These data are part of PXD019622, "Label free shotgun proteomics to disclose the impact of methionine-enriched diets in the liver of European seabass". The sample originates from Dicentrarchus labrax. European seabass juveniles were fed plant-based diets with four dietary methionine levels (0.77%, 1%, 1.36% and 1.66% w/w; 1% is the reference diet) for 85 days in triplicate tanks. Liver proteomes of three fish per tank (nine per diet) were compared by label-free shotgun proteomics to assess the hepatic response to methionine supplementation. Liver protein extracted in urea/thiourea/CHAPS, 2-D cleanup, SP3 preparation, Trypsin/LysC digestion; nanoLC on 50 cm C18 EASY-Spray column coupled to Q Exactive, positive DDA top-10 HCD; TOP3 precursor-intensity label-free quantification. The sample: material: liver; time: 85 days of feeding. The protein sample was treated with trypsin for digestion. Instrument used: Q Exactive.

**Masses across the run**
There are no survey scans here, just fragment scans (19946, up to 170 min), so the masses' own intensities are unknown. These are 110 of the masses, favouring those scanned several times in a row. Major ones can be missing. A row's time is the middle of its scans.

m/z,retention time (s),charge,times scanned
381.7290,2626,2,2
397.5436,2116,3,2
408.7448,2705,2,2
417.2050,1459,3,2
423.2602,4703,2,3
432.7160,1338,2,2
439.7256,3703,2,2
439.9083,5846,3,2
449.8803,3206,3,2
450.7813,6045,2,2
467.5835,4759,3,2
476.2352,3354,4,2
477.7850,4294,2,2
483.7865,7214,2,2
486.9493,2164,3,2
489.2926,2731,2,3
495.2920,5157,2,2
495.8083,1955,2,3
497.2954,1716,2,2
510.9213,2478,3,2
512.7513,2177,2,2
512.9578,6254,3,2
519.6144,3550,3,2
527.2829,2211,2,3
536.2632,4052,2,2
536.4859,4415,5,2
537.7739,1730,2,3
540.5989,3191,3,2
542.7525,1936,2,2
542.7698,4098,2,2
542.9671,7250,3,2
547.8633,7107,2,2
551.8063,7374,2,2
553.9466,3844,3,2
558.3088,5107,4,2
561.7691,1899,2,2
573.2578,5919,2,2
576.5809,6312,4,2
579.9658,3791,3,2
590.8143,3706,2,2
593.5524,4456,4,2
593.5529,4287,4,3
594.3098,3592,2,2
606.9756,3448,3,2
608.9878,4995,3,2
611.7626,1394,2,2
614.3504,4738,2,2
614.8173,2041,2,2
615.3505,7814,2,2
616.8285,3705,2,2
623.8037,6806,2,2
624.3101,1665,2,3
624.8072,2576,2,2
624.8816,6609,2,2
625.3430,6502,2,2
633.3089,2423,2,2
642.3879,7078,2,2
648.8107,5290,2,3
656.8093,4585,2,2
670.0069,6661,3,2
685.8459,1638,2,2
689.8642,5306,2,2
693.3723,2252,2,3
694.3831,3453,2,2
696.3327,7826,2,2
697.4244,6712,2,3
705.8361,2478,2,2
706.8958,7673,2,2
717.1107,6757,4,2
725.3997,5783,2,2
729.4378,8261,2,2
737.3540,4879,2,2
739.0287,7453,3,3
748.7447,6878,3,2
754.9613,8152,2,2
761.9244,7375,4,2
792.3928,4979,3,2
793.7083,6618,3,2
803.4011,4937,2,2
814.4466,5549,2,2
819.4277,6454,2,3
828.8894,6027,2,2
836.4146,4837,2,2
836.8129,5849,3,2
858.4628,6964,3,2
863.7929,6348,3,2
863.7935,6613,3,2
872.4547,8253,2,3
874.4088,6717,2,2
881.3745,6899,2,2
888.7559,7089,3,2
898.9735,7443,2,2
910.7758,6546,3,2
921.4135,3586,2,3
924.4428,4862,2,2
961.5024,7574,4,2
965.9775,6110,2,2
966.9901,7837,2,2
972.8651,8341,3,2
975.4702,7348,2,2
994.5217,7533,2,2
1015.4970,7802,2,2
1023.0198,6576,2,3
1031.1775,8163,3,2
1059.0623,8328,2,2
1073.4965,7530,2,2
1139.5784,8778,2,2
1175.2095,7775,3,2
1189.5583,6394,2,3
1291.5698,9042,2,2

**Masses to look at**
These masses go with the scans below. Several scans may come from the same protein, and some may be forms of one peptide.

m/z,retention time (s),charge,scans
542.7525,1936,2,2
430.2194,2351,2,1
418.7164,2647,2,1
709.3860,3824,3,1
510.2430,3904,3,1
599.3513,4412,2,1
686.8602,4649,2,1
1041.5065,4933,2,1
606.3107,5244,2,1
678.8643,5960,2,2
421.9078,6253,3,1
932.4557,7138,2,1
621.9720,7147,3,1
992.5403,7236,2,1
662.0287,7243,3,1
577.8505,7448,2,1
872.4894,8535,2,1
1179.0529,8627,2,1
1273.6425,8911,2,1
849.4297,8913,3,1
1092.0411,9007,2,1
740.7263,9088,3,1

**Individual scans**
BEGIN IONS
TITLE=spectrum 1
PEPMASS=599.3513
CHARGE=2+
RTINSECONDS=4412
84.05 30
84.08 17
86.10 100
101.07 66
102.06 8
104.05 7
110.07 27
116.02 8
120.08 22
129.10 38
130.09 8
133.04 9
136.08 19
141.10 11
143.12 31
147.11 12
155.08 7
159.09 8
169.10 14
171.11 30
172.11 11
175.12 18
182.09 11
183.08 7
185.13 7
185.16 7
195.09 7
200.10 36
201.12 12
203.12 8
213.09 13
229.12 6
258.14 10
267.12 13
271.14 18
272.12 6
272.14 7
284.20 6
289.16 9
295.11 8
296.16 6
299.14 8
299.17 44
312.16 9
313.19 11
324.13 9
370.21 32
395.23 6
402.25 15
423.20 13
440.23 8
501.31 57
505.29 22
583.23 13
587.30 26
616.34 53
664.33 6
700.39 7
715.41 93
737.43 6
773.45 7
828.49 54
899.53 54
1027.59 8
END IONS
Fragment matches:
175.12	y(1)
289.16	y(2)
402.25	y(3)
501.31	y(4)
616.34	y(5)
715.41	y(6)
828.49	y(7)
899.53	y(8)
1027.59	y(9)
171.11	b(2)
299.17	b(3)
370.21	b(4)
272.14	y(2)-NH3
505.29	y(9)-H2O++
143.12	a(2)
172.11	internal AQ-CO
185.13	internal AI
200.10	internal AQ
271.14	internal AQA
284.20	internal AIV
313.19	internal QAI
84.05	immonium Q-NH3
86.10	immonium L/I
101.07	immonium Q
Best candidate: VAQAIVDVINR (confidence 99%)
Protein: Gamma-glutamyltransferase YwrD (LOC127350646, A0A8C4EJ65)

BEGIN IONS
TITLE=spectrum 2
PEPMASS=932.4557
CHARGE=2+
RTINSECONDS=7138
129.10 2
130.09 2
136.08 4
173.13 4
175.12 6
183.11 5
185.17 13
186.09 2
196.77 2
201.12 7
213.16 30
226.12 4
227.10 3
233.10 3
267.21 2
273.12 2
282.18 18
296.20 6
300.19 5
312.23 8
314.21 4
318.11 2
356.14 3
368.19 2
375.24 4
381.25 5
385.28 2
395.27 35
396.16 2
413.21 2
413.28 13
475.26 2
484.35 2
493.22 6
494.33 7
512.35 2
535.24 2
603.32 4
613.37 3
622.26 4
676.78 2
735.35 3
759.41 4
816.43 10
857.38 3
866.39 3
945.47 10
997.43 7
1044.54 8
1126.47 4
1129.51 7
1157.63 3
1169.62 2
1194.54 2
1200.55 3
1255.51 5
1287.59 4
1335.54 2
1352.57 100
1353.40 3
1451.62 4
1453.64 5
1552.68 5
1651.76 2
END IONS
Fragment matches:
175.12	y(1)
493.22	y(4)
622.26	y(5)
735.35	y(6)
866.39	y(7)
997.43	y(8)
1126.47	y(9)
1255.51	y(10)
1352.57	y(11)
676.78	y(11)++
1451.62	y(12)
1552.68	y(13)
1651.76	y(14)
213.16	b(2)
312.23	b(3)
413.28	b(4)
512.35	b(5)
1335.54	y(11)-NH3
395.27	b(4)-H2O
494.33	b(5)-H2O
185.17	a(2)
385.28	a(4)
484.35	a(5)
173.13	internal VT-CO
183.11	internal VT-H2O
201.12	internal VT
227.10	internal PE
282.18	internal VVT-H2O
300.19	internal VVT
356.14	internal PEE
Best candidate: IVVTVPEEMMLEAC(+57.02)SR (confidence 99%)
Protein: Tyrosine aminotransferase (tat, A0A8P4G758)
Probable second peptide in the scan: AGANVMQTFTFYASDDK, 2+, precursor 933.42. Ions: b(5) 413.21, y(5) 535.24, y(10) 1194.54, y(12) 1453.64

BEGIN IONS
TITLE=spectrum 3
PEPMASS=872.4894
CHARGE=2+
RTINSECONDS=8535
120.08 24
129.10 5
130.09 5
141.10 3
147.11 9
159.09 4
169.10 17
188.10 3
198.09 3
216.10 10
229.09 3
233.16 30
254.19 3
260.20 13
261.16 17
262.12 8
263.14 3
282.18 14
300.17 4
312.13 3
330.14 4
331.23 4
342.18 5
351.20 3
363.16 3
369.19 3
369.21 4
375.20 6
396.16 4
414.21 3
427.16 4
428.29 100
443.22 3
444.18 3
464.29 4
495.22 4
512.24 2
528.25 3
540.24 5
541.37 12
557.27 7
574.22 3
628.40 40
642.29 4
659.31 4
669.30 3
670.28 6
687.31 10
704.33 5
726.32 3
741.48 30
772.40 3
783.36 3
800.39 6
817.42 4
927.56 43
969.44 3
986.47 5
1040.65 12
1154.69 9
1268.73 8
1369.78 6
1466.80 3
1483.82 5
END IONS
Fragment matches:
147.11	y(1)
260.20	y(2)
331.23	y(3)
428.29	y(4)
541.37	y(5)
628.40	y(6)
741.48	y(7)
927.56	y(8)
464.29	y(8)++
1040.65	y(9)
1154.69	y(10)
1268.73	y(11)
1369.78	y(12)
1483.82	y(13)
261.16	b(2)
375.20	b(3)
704.33	b(6)
817.42	b(7)
129.10	y(1)-H2O
130.09	y(1)-NH3
687.31	b(6)-NH3
800.39	b(7)-NH3
986.47	b(8)-NH3
233.16	a(2)
141.10	internal PA-CO
169.10	internal PA
188.10	internal NT-CO
198.09	internal NT-H2O
216.10	internal NT
229.09	internal NN
262.12	internal FN
282.18	internal LPA
300.17	internal LW
312.13	internal NTN-H2O
330.14	internal NTN
342.18	internal NNL
363.16	internal FNT
369.21	internal SLPA
414.21	internal NLW
443.22	internal TNNL
444.18	internal NTNN
528.25	internal NNLW
120.08	immonium F
159.09	immonium W
Best candidate: IFNTNNLWISLPAIK (confidence 99%)
Protein: UTP--glucose-1-phosphate uridylyltransferase (LOC127355046, A0A8P4GLJ1)

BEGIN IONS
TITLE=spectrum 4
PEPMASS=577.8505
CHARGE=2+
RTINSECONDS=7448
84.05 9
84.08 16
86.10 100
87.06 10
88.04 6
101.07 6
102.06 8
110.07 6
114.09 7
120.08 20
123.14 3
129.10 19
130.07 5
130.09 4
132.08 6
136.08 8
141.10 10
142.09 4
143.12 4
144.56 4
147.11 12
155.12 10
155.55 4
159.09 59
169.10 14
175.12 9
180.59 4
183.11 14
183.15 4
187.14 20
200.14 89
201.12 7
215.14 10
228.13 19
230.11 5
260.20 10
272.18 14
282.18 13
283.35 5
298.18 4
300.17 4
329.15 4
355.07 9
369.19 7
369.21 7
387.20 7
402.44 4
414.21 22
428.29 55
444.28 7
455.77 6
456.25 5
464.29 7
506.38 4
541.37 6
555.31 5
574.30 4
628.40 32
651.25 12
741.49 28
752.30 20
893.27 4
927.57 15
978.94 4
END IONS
Against scan 3, the neutral mass is about 589.28 Da lighter. Recurring here: scan 3's y(1), y(2), y(4), y(5), y(6), y(7), y(8) and y(8)++. Shifted by that mass: scan 3's b(7) to 228.13 (b(2) here).
Fragment matches:
147.11	y(1)
260.20	y(2)
428.29	y(4)
541.37	y(5)
628.40	y(6)
741.49	y(7)
927.57	y(8)
464.29	y(8)++
228.13	b(2)
414.21	b(3)
129.10	y(1)-H2O
130.09	y(1)-NH3
455.77	y(8)-NH3++
87.06	a(1)
200.14	a(2)
141.10	internal PA-CO
169.10	internal PA
183.11	internal IS-H2O
201.12	internal IS
272.18	internal LW-CO
282.18	internal LPA
298.18	internal SLP
300.17	internal LW
369.19	internal WIS-H2O
369.21	internal SLPA
387.20	internal WIS
84.08	immonium K-NH3
86.10	immonium L/I
159.09	immonium W
Best candidate: NLWISLPAIK (confidence 99%)
Protein: UTP--glucose-1-phosphate uridylyltransferase (LOC127355046, A0A8P4GLJ1)

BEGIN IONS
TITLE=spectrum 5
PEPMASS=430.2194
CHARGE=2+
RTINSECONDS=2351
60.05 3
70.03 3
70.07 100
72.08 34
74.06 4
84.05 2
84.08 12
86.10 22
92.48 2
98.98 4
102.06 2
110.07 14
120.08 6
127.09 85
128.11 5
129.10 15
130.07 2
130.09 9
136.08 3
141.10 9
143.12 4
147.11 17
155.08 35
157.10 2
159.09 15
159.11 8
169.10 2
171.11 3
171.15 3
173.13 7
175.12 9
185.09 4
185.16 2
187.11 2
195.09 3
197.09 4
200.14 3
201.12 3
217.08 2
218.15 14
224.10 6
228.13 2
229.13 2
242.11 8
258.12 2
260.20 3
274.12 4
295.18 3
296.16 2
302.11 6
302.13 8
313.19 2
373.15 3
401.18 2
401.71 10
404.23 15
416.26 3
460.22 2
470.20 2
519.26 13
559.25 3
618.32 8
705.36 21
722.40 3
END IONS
Fragment matches:
147.11	y(1)
218.15	y(2)
404.23	y(3)
519.26	y(4)
618.32	y(5)
705.36	y(6)
401.71	y(7)++
155.08	b(2)
242.11	b(3)
129.10	y(1)-H2O
130.09	y(1)-NH3
200.14	y(2)-H2O
201.12	y(2)-NH3
224.10	b(3)-H2O
127.09	a(2)
157.10	internal PS-CO
159.11	internal SV-CO
169.10	internal SV-H2O
185.09	internal PS
187.11	internal SV
258.12	internal WA
274.12	internal DW-CO
302.11	internal DW
302.13	internal SVD
373.15	internal DWA
401.18	internal VDW
60.05	immonium S
70.07	immonium P
72.08	immonium V
84.08	immonium K-NH3
159.09	immonium W
Best candidate: GPSVDWAK (confidence 99%)
Protein: UTP--glucose-1-phosphate uridylyltransferase (LOC127355046, A0A8P4GLJ1)

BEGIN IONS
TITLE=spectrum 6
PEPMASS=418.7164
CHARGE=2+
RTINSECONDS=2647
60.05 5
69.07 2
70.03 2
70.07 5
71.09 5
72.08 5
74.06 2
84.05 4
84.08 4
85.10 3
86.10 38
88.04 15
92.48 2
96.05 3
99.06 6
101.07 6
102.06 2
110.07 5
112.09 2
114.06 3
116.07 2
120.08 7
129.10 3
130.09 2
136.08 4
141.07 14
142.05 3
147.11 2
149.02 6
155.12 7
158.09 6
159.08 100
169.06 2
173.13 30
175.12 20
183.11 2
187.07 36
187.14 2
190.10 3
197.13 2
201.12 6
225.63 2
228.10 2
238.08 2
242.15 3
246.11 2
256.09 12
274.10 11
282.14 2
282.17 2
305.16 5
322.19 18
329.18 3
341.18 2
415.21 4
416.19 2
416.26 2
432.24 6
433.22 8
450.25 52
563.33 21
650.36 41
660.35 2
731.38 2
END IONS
Fragment matches:
175.12	y(1)
322.19	y(2)
450.25	y(3)
563.33	y(4)
282.17	y(4)++
650.36	y(5)
187.07	b(2)
274.10	b(3)
158.09	y(1)-NH3
305.16	y(2)-NH3
432.24	y(3)-H2O
433.22	y(3)-NH3
169.06	b(2)-H2O
256.09	b(3)-H2O
88.04	a(1)
159.08	a(2)
246.11	a(3)
173.13	internal SI-CO
183.11	internal SI-H2O
201.12	internal SI
242.15	internal IQ
329.18	internal SIQ
60.05	immonium S
84.05	immonium Q-NH3
86.10	immonium L/I
101.07	immonium Q
112.09	immonium R-NH3
120.08	immonium F
Best candidate: DASIQFR (confidence 99%)
Protein: Peroxisomal membrane protein 2 (pxmp2, A0A8P4G534)

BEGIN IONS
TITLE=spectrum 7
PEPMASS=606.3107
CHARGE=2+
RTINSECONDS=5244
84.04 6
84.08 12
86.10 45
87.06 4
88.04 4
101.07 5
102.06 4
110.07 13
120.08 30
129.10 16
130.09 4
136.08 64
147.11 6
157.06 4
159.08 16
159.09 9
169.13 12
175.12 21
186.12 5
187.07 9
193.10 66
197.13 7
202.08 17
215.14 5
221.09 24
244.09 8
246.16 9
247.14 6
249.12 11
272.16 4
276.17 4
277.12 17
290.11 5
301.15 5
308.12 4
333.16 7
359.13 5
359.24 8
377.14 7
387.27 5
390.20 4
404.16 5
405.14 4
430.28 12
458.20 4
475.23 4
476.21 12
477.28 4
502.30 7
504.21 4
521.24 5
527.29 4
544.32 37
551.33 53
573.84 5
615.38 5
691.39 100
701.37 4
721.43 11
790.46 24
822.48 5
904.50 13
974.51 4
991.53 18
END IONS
Fragment matches:
175.12	y(1)
246.16	y(2)
359.24	y(3)
430.28	y(4)
544.32	y(5)
691.39	y(6)
790.46	y(7)
904.50	y(8)
991.53	y(9)
221.09	b(2)
308.12	b(3)
521.24	b(5)
527.29	y(5)-NH3
974.51	y(9)-NH3
290.11	b(3)-H2O
404.16	b(4)-H2O
405.14	b(4)-NH3
504.21	b(5)-NH3
193.10	a(2)
202.08	internal SN
247.14	internal VF
301.15	internal SNV
333.16	internal FNA
475.23	internal NVFN
86.10	immonium L/I
87.06	immonium N
120.08	immonium F
136.08	immonium Y
Best candidate: GYSNVFNALAR (confidence 99%)
Protein: Mitochondrial 2-oxoglutarate/malate carrier protein (slc25a11, A0A8P4KBG6)

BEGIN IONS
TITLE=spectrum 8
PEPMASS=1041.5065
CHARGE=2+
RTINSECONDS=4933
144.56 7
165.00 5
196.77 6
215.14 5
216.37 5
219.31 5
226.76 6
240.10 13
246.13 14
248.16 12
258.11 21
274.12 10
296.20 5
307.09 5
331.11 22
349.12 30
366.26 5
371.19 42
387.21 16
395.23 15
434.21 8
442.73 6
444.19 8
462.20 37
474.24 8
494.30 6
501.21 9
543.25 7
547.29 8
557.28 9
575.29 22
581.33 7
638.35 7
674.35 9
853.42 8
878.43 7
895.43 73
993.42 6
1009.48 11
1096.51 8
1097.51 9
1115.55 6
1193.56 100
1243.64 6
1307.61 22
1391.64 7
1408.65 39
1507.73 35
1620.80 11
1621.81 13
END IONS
Fragment matches:
248.16	y(2)
395.23	y(3)
494.30	y(4)
581.33	y(5)
638.35	y(6)
895.43	y(8)
1009.48	y(9)
1096.51	y(10)
1193.56	y(11)
1307.61	y(12)
1408.65	y(13)
1507.73	y(14)
1620.80	y(15)
349.12	b(3)
462.20	b(4)
575.29	b(5)
674.35	b(6)
1391.64	y(13)-NH3
331.11	b(3)-H2O
444.19	b(4)-H2O
557.28	b(5)-H2O
434.21	a(4)
547.29	a(5)
246.13	internal C(+57.02)I-CO
274.12	internal C(+57.02)I
387.21	internal C(+57.02)II
474.24	internal SC(+57.02)II
501.21	internal PC(+57.02)GSV
1097.51	y(10) isotope
1621.81	y(15) isotope
Best candidate: TSC(+57.02)IIVTNPSNPC(+57.02)GSVFTK (confidence 99%)
Protein: Tyrosine aminotransferase (tat, A0A8P4G758)

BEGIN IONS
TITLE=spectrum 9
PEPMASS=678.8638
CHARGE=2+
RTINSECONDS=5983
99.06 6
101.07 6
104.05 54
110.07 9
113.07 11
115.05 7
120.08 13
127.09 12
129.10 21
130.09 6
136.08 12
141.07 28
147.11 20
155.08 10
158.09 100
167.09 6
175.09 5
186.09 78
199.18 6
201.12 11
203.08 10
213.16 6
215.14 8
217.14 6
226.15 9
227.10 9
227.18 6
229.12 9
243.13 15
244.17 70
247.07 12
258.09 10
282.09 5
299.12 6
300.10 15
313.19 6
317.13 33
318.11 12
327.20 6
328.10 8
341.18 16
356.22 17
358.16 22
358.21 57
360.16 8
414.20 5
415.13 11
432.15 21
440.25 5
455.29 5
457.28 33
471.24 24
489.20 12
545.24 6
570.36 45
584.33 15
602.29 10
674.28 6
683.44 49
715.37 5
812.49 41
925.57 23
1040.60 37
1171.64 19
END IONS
Fragment matches:
147.11	y(1)
244.17	y(2)
358.21	y(3)
457.28	y(4)
570.36	y(5)
683.44	y(6)
812.49	y(7)
925.57	y(8)
1040.60	y(9)
1171.64	y(10)
186.09	b(2)
317.13	b(3)
432.15	b(4)
545.24	b(5)
674.28	b(6)
129.10	y(1)-H2O
130.09	y(1)-NH3
226.15	y(2)-H2O
341.18	y(3)-NH3
440.25	y(4)-NH3
299.12	b(3)-H2O
300.10	b(3)-NH3
415.13	b(4)-NH3
158.09	a(2)
175.09	internal AM-CO
199.18	internal II-CO
201.12	internal DL-CO
203.08	internal AM
213.16	internal IV
215.14	internal LE-CO
227.18	internal II
229.12	internal DL
243.13	internal LE
247.07	internal MD
318.11	internal AMD
327.20	internal IVN
356.22	internal LEI
358.16	internal DLE
360.16	internal MDL
455.29	internal EIIV
471.24	internal DLEI
489.20	internal MDLE
104.05	immonium M
Best candidate: NAMDLEIIVNPK (confidence 99%)
Protein: UTP--glucose-1-phosphate uridylyltransferase (LOC127355046, A0A8P4GLJ1)

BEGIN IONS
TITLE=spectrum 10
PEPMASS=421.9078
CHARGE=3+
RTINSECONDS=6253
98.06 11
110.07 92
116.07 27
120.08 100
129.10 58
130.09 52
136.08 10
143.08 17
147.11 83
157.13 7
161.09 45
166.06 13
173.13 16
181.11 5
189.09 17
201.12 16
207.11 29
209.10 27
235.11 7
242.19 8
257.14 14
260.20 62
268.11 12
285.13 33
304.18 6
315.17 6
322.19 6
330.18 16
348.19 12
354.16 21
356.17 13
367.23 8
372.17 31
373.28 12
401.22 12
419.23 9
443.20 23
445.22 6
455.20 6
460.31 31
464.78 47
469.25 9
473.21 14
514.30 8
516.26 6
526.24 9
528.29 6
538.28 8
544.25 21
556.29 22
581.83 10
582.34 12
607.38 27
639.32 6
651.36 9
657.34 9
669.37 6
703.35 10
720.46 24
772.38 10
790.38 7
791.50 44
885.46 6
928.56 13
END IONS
Fragment matches:
147.11	y(1)
260.20	y(2)
373.28	y(3)
460.31	y(4)
607.38	y(5)
720.46	y(6)
791.50	y(7)
928.56	y(8)
464.78	y(8)++
581.83	y(10)++
189.09	b(2)
473.21	b(4)
544.25	b(5)
657.34	b(6)
129.10	y(1)-H2O
130.09	y(1)-NH3
242.19	y(2)-H2O
455.20	b(4)-H2O
526.24	b(5)-H2O
639.32	b(6)-H2O
161.09	a(2)
445.22	a(4)
516.26	a(5)
173.13	internal SI-CO
181.11	internal HA-CO
201.12	internal SI
207.11	internal SF-CO
209.10	internal HA
235.11	internal SF
257.14	internal FH-CO
285.13	internal FH
322.19	internal HAL
330.18	internal LFS-H2O
348.19	internal LFS
354.16	internal SFH-H2O
356.17	internal FHA
372.17	internal SFH
419.23	internal ALFS
443.20	internal SFHA
469.25	internal FHAL
110.07	immonium H
120.08	immonium F
582.34	y(10)++ isotope
Best candidate: TSFHALFSILK (confidence 99%)
Protein: Mitochondrial 2-oxoglutarate/malate carrier protein (slc25a11, A0A8P4KBG6)

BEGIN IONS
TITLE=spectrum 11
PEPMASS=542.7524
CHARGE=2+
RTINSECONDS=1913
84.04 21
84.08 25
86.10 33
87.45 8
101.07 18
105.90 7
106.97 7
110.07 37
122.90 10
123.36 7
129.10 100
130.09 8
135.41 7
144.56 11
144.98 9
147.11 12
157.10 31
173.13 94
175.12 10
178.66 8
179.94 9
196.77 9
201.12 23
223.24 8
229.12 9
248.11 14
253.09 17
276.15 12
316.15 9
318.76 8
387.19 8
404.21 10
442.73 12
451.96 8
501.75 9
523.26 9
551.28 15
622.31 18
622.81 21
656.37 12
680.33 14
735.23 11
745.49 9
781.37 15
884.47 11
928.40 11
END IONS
Fragment matches:
147.11	y(1)
276.15	y(2)
404.21	y(3)
551.28	y(4)
680.33	y(5)
781.37	y(6)
928.40	y(7)
157.10	b(2)
130.09	y(1)-NH3
387.19	y(3)-NH3
129.10	a(2)
84.04	immonium E-H2O
84.08	immonium K-NH3
101.07	immonium Q
Best candidate: GVM(+15.99)TEFQEK (confidence 99%)
Protein: UTP--glucose-1-phosphate uridylyltransferase (LOC127355046, A0A8P4GLJ1)

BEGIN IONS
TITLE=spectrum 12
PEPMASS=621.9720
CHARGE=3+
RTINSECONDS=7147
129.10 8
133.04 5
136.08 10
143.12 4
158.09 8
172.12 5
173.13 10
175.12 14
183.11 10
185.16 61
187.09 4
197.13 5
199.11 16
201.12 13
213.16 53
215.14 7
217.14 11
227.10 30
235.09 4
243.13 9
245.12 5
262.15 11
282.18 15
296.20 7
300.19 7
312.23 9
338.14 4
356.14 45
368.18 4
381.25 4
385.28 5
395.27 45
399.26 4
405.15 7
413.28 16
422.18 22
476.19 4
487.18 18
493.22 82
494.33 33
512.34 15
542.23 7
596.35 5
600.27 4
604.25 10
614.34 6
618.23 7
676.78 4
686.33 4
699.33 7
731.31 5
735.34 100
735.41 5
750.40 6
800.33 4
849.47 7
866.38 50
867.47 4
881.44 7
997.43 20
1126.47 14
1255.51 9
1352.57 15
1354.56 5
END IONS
Same neutral mass as scan 2, in a different charge state and at about the same time. The peaks in common include that scan's y(4), y(6), y(7), y(8), y(9), y(10), y(11) and y(11)++.
Fragment matches:
175.12	y(1)
262.15	y(2)
422.18	y(3)
493.22	y(4)
735.34	y(6)
368.18	y(6)++
866.38	y(7)
997.43	y(8)
1126.47	y(9)
1255.51	y(10)
1352.57	y(11)
676.78	y(11)++
213.16	b(2)
312.23	b(3)
413.28	b(4)
512.34	b(5)
158.09	y(1)-NH3
245.12	y(2)-NH3
405.15	y(3)-NH3
476.19	y(4)-NH3
604.25	y(5)-H2O
395.27	b(4)-H2O
494.33	b(5)-H2O
849.47	b(8)-H2O
185.16	a(2)
385.28	a(4)
173.13	internal VT-CO
183.11	internal VT-H2O
197.13	internal VP
199.11	internal PE-CO
201.12	internal VT
215.14	internal LE-CO
227.10	internal PE
243.13	internal LE
282.18	internal VVT-H2O
300.19	internal VVT
338.14	internal PEE-H2O
356.14	internal PEE
399.26	internal VVTV
487.18	internal PEEM
618.23	internal PEEMM
731.31	internal PEEMML
133.04	immonium C(cam)
Best candidate: IVVTVPEEMMLEAC(+57.02)SR (confidence 99%)
Protein: Tyrosine aminotransferase (tat, A0A8P4G758)

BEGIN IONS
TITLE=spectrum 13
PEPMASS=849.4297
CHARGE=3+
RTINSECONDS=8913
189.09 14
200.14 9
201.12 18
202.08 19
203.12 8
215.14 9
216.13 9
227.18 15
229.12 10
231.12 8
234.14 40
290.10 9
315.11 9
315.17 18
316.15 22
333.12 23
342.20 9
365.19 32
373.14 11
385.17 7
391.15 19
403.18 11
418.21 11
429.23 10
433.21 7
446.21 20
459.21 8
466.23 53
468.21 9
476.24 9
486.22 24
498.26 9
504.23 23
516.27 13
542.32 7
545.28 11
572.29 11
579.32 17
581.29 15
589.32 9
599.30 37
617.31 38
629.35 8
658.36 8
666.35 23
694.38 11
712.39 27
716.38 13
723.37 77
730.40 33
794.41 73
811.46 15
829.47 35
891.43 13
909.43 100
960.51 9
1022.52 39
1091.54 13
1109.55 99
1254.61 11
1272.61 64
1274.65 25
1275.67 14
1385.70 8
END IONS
Fragment matches:
234.14	y(2)
365.19	y(3)
466.23	y(4)
579.32	y(5)
666.35	y(6)
723.37	y(7)
794.41	y(8)
909.43	y(9)
1022.52	y(10)
1109.55	y(11)
1272.61	y(12)
1385.70	y(13)
189.09	b(2)
391.15	b(4)
504.23	b(5)
617.31	b(6)
730.40	b(7)
829.47	b(8)
960.51	b(9)
216.13	y(2)-H2O
891.43	y(9)-H2O
1091.54	y(11)-H2O
1254.61	y(12)-H2O
373.14	b(4)-H2O
486.22	b(5)-H2O
599.30	b(6)-H2O
712.39	b(7)-H2O
811.46	b(8)-H2O
476.24	a(5)
589.32	a(6)
201.12	internal SL
202.08	internal SN
203.12	internal VM-CO
215.14	internal LT
227.18	internal LL
229.12	internal DL
231.12	internal VM
290.10	internal SSD
315.11	internal MSN-H2O
315.17	internal SNL
316.15	internal SDL
333.12	internal MSN
342.20	internal DLL
403.18	internal SSDL
429.23	internal SDLL
433.21	internal SLTM
446.21	internal MSNL
Best candidate: TSSDLLLVMSNLYSLDAGSLTMSK (confidence 99%)
Protein: UTP--glucose-1-phosphate uridylyltransferase (LOC127355046, A0A8P4GLJ1)

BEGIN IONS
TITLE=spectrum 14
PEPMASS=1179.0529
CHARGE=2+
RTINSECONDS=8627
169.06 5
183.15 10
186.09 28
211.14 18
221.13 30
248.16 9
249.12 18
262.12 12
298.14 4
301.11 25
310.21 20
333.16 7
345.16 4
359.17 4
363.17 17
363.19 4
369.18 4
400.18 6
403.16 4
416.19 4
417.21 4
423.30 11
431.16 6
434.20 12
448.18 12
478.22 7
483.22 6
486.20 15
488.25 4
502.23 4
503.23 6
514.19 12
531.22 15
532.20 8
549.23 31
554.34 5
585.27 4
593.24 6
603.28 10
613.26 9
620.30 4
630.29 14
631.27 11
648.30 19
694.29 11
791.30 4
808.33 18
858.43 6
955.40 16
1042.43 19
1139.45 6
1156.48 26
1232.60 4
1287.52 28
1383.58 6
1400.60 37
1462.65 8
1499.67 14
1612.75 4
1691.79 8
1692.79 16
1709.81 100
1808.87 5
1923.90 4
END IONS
Fragment matches:
248.16	y(2)
363.19	y(3)
478.22	y(4)
593.24	y(5)
694.29	y(6)
808.33	y(7)
955.40	y(8)
1042.43	y(9)
1156.48	y(10)
1287.52	y(11)
1400.60	y(12)
1499.67	y(13)
1612.75	y(14)
1709.81	y(15)
1808.87	y(16)
1923.90	y(17)
249.12	b(2)
363.17	b(3)
434.20	b(4)
549.23	b(5)
648.30	b(6)
858.43	b(8)
791.30	y(7)-NH3
1139.45	y(10)-NH3
1383.58	y(12)-NH3
1691.79	y(15)-H2O
1692.79	y(15)-NH3
345.16	b(3)-H2O
416.19	b(4)-H2O
531.22	b(5)-H2O
532.20	b(5)-NH3
630.29	b(6)-H2O
631.27	b(6)-NH3
221.13	a(2)
620.30	a(6)
183.15	internal PL-CO
186.09	internal NA
211.14	internal PL
262.12	internal FN
301.11	internal NAD
310.21	internal VPL
333.16	internal FNA
359.17	internal LMN
400.18	internal NADV
423.30	internal PLVL
448.18	internal FNAD
554.34	internal PLVLM
Best candidate: TFNADVPLVLMNSFNTDDDTK (confidence 99%)
Protein: UTP--glucose-1-phosphate uridylyltransferase (LOC127355046, A0A8P4GLJ1)

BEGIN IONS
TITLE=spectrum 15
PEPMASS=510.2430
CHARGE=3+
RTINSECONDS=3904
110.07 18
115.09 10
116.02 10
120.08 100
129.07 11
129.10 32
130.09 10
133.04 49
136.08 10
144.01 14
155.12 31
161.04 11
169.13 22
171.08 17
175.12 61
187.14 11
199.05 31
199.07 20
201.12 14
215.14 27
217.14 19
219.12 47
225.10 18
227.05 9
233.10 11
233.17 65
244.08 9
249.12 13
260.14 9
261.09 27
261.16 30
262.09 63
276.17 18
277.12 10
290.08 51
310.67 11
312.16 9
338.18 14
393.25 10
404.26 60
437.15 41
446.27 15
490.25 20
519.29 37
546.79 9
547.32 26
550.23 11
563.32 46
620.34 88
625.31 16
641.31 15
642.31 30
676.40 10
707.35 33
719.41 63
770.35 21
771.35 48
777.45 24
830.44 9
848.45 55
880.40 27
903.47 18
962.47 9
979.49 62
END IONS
Fragment matches:
175.12	y(1)
276.17	y(2)
404.26	y(3)
519.29	y(4)
620.34	y(5)
310.67	y(5)++
719.41	y(6)
848.45	y(7)
979.49	y(8)
490.25	y(8)++
546.79	y(9)++
290.08	b(2)
437.15	b(3)
550.23	b(4)
830.44	y(7)-H2O
962.47	y(8)-NH3
133.04	a(1)
262.09	a(2)
201.12	internal VT
233.10	internal ME-CO
233.17	internal FI-CO
249.12	internal EF-CO
261.09	internal ME
261.16	internal FI
277.12	internal EF
120.08	immonium F
Best candidate: C(+57.02)EFIMEVTDKTR (confidence 99%)
Protein: UTP--glucose-1-phosphate uridylyltransferase (LOC127355046, A0A8P4GLJ1)
Probable second peptide in the scan: TWSHLPVC(+57.02)TSALR, 3+, precursor 509.93. Ions: y(4) 446.27, y(5) 547.32, b(5) 625.31, y(6) 707.35, y(8) 903.47

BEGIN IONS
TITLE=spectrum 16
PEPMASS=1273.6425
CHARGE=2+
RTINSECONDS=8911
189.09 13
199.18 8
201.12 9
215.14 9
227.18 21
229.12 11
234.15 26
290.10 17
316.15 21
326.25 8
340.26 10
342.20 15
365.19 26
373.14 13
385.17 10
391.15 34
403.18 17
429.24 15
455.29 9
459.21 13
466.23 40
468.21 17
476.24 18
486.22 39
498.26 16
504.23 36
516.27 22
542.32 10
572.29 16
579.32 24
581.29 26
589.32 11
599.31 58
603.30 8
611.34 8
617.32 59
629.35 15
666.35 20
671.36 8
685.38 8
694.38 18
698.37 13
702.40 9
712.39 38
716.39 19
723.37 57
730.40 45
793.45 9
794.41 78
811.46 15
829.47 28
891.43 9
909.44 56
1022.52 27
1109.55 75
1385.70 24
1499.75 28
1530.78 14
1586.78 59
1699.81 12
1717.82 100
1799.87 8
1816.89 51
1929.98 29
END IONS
Same neutral mass as scan 13, at another charge and at about the same time. Recurring here: scan 13's y(5), y(6), y(7), y(8), y(9), y(10), y(11) and y(13).
Fragment matches:
234.15	y(2)
365.19	y(3)
466.23	y(4)
579.32	y(5)
666.35	y(6)
723.37	y(7)
794.41	y(8)
909.44	y(9)
1022.52	y(10)
1109.55	y(11)
1385.70	y(13)
1499.75	y(14)
1586.78	y(15)
1717.82	y(16)
1816.89	y(17)
1929.98	y(18)
189.09	b(2)
391.15	b(4)
504.23	b(5)
617.32	b(6)
730.40	b(7)
829.47	b(8)
891.43	y(9)-H2O
1699.81	y(16)-H2O
1799.87	y(17)-NH3
373.14	b(4)-H2O
486.22	b(5)-H2O
599.31	b(6)-H2O
712.39	b(7)-H2O
811.46	b(8)-H2O
476.24	a(5)
589.32	a(6)
702.40	a(7)
199.18	internal LL-CO
201.12	internal SL
215.14	internal LT
227.18	internal LL
229.12	internal DL
290.10	internal SSD
316.15	internal SDL
326.25	internal LLV
340.26	internal LLL
342.20	internal DLL
403.18	internal SSDL
429.24	internal SDLL
455.29	internal DLLL
Best candidate: TSSDLLLVMSNLYSLDAGSLTMSK (confidence 99%)
Protein: UTP--glucose-1-phosphate uridylyltransferase (LOC127355046, A0A8P4GLJ1)

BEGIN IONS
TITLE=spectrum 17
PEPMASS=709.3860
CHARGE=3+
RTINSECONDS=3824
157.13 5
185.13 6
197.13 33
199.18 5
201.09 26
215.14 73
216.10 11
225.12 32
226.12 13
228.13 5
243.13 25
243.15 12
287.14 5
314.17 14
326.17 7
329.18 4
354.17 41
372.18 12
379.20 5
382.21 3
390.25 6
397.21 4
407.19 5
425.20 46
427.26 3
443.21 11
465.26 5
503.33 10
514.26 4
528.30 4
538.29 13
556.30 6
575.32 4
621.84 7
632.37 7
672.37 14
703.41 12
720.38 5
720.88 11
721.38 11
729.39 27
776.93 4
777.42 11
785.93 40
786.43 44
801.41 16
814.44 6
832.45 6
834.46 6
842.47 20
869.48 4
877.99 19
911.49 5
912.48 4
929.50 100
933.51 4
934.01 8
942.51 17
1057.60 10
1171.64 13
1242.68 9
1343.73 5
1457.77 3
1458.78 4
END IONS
Fragment matches:
390.25	y(3)
503.33	y(4)
632.37	y(5)
703.41	y(6)
832.45	y(7)
929.50	y(8)
465.26	y(8)++
1057.60	y(9)
1171.64	y(10)
1242.68	y(11)
621.84	y(11)++
1343.73	y(12)
672.37	y(12)++
1457.77	y(13)
729.39	y(13)++
785.93	y(14)++
842.47	y(15)++
877.99	y(16)++
942.51	y(17)++
243.13	b(2)
372.18	b(3)
443.21	b(4)
556.30	b(5)
814.44	y(7)-H2O
911.49	y(8)-H2O
720.38	y(13)-H2O++
720.88	y(13)-NH3++
776.93	y(14)-H2O++
777.42	y(14)-NH3++
869.48	y(16)-NH3++
933.51	y(17)-H2O++
934.01	y(17)-NH3++
225.12	b(2)-H2O
354.17	b(3)-H2O
425.20	b(4)-H2O
538.29	b(5)-H2O
215.14	a(2)
528.30	a(5)
157.13	internal AL-CO
185.13	internal AL
201.09	internal EA
216.10	internal NT
228.13	internal LN
243.15	internal NK
287.14	internal NTA
314.17	internal LEA
329.18	internal LNT
427.26	internal LEAL
721.38	y(13)-NH3++ isotope
786.43	y(14)++ isotope
1458.78	y(13) isotope
Best candidate: ELEALLNTANKPEAEISRK (confidence 99%)
Protein: UTP--glucose-1-phosphate uridylyltransferase (LOC127355046, A0A8P4GLJ1)

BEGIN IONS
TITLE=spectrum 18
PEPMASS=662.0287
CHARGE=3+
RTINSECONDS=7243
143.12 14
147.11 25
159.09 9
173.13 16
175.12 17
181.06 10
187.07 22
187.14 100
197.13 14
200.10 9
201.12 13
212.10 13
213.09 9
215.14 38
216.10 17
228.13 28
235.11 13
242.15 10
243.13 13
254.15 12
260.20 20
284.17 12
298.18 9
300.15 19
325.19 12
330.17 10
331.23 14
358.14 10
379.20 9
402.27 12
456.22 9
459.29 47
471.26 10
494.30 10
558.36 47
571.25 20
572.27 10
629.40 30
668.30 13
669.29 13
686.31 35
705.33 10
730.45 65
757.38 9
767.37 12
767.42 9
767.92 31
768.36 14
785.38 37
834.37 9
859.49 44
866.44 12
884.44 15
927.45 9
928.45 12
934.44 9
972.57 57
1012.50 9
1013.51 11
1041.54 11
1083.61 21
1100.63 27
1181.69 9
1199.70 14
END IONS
Fragment matches:
147.11	y(1)
260.20	y(2)
331.23	y(3)
402.27	y(4)
459.29	y(5)
558.36	y(6)
629.40	y(7)
730.45	y(8)
859.49	y(9)
972.57	y(10)
1100.63	y(11)
1199.70	y(12)
215.14	b(2)
330.17	b(3)
572.27	b(6)
686.31	b(7)
785.38	b(8)
884.44	b(9)
1012.50	b(10)
1083.61	y(11)-NH3
1181.69	y(12)-H2O
197.13	b(2)-H2O
668.30	b(7)-H2O
669.29	b(7)-NH3
767.37	b(8)-H2O
768.36	b(8)-NH3
866.44	b(9)-H2O
187.14	a(2)
757.38	a(8)
200.10	internal GAA
228.13	internal VQ
242.15	internal QL
243.13	internal LE
358.14	internal DGGQ
1013.51	b(10) isotope
Best candidate: TLDGGQNVVQLETAVGAAIK (confidence 99%)
Protein: a variant or close relative of UTP--glucose-1-phosphate uridylyltransferase (LOC127355046, A0A8P4GLJ1)

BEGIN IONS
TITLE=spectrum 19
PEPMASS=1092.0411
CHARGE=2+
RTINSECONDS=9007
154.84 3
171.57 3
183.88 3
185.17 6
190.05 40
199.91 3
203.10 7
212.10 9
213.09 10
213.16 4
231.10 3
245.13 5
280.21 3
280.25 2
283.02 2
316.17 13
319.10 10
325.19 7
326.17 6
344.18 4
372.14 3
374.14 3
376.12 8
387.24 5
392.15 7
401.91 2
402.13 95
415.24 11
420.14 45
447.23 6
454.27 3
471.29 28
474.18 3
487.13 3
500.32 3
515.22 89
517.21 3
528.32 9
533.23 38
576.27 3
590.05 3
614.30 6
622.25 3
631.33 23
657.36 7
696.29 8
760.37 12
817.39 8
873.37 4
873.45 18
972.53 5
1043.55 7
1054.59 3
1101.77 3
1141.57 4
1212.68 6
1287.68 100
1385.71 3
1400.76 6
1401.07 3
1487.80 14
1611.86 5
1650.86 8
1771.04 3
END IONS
Fragment matches:
471.29	y(4)
631.33	y(5)
760.37	y(6)
873.45	y(7)
972.53	y(8)
1043.55	y(9)
1287.68	y(11)
1400.76	y(12)
1487.80	y(13)
1650.86	y(14)
190.05	b(1)
319.10	b(2)
420.14	b(3)
533.23	b(4)
696.29	b(5)
454.27	y(4)-NH3
614.30	y(5)-NH3
402.13	b(3)-H2O
515.22	b(4)-H2O
392.15	a(3)
185.17	internal VL-CO
203.10	internal ET-CO
212.10	internal PN
213.09	internal ET-H2O
213.16	internal VL
231.10	internal ET
245.13	internal PF
316.17	internal PFA
325.19	internal PNI
326.17	internal ETL-H2O
344.18	internal ETL
372.14	internal C(+57.02)PN
415.24	internal PFAV
528.32	internal PFAVL
657.36	internal PFAVLE
Best candidate: (+42.01)-M(+15.99)ETLYSIPFAVLEC(+57.02)PNIK (confidence 99%)
Protein: Oligosaccharyltransferase complex subunit (ostc, A0A8C4I333)

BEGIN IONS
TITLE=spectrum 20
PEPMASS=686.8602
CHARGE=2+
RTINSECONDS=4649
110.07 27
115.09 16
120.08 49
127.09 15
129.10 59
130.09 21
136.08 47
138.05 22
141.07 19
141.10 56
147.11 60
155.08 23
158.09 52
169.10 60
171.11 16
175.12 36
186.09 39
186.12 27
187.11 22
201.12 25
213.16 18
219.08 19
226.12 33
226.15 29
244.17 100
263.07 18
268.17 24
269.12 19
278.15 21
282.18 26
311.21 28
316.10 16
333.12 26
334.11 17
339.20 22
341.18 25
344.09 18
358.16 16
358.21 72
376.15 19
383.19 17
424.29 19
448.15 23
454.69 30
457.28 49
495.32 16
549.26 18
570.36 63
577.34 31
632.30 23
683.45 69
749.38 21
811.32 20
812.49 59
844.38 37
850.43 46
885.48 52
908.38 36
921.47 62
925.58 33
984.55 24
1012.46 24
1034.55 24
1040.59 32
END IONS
Compared with scan 9, the neutral mass is about 15.99 Da heavier. Recurring here: scan 9's y(2), y(3), y(4), y(5), y(6), y(7), y(8) and y(9). Moved by the same mass: scan 9's b(3) to 333.12, b(4) to 448.15.
Fragment matches:
147.11	y(1)
244.17	y(2)
358.21	y(3)
457.28	y(4)
570.36	y(5)
683.45	y(6)
812.49	y(7)
925.58	y(8)
1040.59	y(9)
186.09	b(2)
333.12	b(3)
448.15	b(4)
129.10	y(1)-H2O
130.09	y(1)-NH3
226.15	y(2)-H2O
341.18	y(3)-NH3
269.12	b(3)-CH4SO
316.10	b(3)-NH3
158.09	a(2)
334.11	internal AM(+15.99)D
358.16	internal DLE
376.15	internal M(+15.99)DL
Best candidate: NAM(+15.99)DLEIIVNPK (confidence 99%)
Protein: UTP--glucose-1-phosphate uridylyltransferase (LOC127355046, A0A8P4GLJ1)

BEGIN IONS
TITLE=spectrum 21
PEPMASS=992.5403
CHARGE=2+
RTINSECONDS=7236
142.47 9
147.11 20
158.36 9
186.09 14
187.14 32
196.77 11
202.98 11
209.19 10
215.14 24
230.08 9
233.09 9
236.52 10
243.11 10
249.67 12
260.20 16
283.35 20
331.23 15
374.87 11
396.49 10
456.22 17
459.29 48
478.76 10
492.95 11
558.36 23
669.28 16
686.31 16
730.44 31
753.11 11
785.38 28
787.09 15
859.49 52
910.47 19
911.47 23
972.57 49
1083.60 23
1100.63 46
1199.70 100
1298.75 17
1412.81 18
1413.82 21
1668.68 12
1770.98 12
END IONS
Same neutral mass as scan 18, in a different charge state and at about the same time. The peaks in common include scan 18's y(3), y(5), y(6), y(8), y(9), y(10), y(11) and y(12).
Fragment matches:
147.11	y(1)
260.20	y(2)
331.23	y(3)
459.29	y(5)
558.36	y(6)
730.44	y(8)
859.49	y(9)
972.57	y(10)
1100.63	y(11)
1199.70	y(12)
1298.75	y(13)
1412.81	y(14)
215.14	b(2)
686.31	b(7)
785.38	b(8)
1083.60	y(11)-NH3
669.28	b(7)-NH3
187.14	a(2)
186.09	internal GQ
230.08	internal DGG
243.11	internal QN
1413.82	y(14) isotope
Best candidate: TLDGGQNVVQLETAVGAAIK (confidence 99%)
Protein: a variant or close relative of UTP--glucose-1-phosphate uridylyltransferase (LOC127355046, A0A8P4GLJ1)

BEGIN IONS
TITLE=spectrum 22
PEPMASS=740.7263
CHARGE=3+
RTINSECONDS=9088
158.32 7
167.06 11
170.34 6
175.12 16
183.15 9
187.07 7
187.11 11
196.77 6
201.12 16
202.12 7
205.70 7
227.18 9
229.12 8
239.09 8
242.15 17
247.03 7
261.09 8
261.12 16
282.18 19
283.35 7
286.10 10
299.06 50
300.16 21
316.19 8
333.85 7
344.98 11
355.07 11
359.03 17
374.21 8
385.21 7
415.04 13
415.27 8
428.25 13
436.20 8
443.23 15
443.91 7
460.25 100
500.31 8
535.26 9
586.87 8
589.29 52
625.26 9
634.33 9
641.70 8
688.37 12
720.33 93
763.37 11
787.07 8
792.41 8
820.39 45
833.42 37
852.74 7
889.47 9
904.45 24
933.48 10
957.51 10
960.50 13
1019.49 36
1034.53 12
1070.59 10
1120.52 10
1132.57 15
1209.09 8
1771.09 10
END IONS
Fragment matches:
175.12	y(1)
460.25	y(4)
589.29	y(5)
720.33	y(6)
833.42	y(7)
904.45	y(8)
1019.49	y(9)
1132.57	y(10)
187.11	b(2)
428.25	b(4)
688.37	b(6)
443.23	y(4)-NH3
282.18	b(3)-H2O
957.51	b(9)-H2O
1070.59	b(10)-H2O
187.07	internal DA
201.12	internal SI
227.18	internal IL
229.12	internal LD
242.15	internal IQ
261.09	internal ME
261.12	internal PY
300.16	internal LDA
374.21	internal PYI
Best candidate: VSIQPYISSILDALMEPTSR (confidence 99%)
Protein: Niban apoptosis regulator 2b (niban2b, A0A8C4DLF9)

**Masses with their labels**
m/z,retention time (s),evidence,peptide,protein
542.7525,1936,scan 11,GVM(+15.99)TEFQEK,UTP--glucose-1-phosphate uridylyltransferase (A0A8P4GLJ1)
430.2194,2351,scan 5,GPSVDWAK,UTP--glucose-1-phosphate uridylyltransferase (A0A8P4GLJ1)
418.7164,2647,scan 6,DASIQFR,pxmp2
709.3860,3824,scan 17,ELEALLNTANKPEAEISRK,UTP--glucose-1-phosphate uridylyltransferase (A0A8P4GLJ1)
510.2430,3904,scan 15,C(+57.02)EFIMEVTDKTR,UTP--glucose-1-phosphate uridylyltransferase (A0A8P4GLJ1)
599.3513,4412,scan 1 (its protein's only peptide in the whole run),VAQAIVDVINR,Gamma-glutamyltransferase YwrD (A0A8C4EJ65) (rests on one peptide)
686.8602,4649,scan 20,NAM(+15.99)DLEIIVNPK,UTP--glucose-1-phosphate uridylyltransferase (A0A8P4GLJ1)
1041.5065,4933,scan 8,TSC(+57.02)IIVTNPSNPC(+57.02)GSVFTK,tat
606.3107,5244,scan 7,GYSNVFNALAR,slc25a11
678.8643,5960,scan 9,NAMDLEIIVNPK,UTP--glucose-1-phosphate uridylyltransferase (A0A8P4GLJ1)
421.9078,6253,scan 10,TSFHALFSILK,slc25a11
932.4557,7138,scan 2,IVVTVPEEMMLEAC(+57.02)SR,tat
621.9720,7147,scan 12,IVVTVPEEMMLEAC(+57.02)SR,tat
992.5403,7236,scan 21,TLDGGQNVVQLETAVGAAIK,a variant or close relative of UTP--glucose-1-phosphate uridylyltransferase (A0A8P4GLJ1)
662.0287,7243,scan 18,TLDGGQNVVQLETAVGAAIK,a variant or close relative of UTP--glucose-1-phosphate uridylyltransferase (A0A8P4GLJ1)
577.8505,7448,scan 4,NLWISLPAIK,UTP--glucose-1-phosphate uridylyltransferase (A0A8P4GLJ1)
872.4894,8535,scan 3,IFNTNNLWISLPAIK,UTP--glucose-1-phosphate uridylyltransferase (A0A8P4GLJ1)
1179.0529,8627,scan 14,TFNADVPLVLMNSFNTDDDTK,UTP--glucose-1-phosphate uridylyltransferase (A0A8P4GLJ1)
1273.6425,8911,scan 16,TSSDLLLVMSNLYSLDAGSLTMSK,UTP--glucose-1-phosphate uridylyltransferase (A0A8P4GLJ1)
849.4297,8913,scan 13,TSSDLLLVMSNLYSLDAGSLTMSK,UTP--glucose-1-phosphate uridylyltransferase (A0A8P4GLJ1)
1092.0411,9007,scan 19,(+42.01)-M(+15.99)ETLYSIPFAVLEC(+57.02)PNIK,ostc
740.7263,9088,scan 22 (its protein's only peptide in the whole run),VSIQPYISSILDALMEPTSR,niban2b (rests on one peptide)

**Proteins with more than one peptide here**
- Scans 2, 8 and 12: 2 peptides of Tyrosine aminotransferase (tat, A0A8P4G758). These scans cover residues 230-248 and 439-454 of its 475 residues.
- Scans 3, 4, 5, 9, 11, 13, 14, 15, 16, 17, 18, 20 and 21: 10 peptides of UTP--glucose-1-phosphate uridylyltransferase (LOC127355046, A0A8P4GLJ1) or of its close relatives.
- Scans 7 and 10: 2 peptides of Mitochondrial 2-oxoglutarate/malate carrier protein (slc25a11, A0A8P4KBG6). These scans cover residues 62-72 and 159-169 of its 313 residues.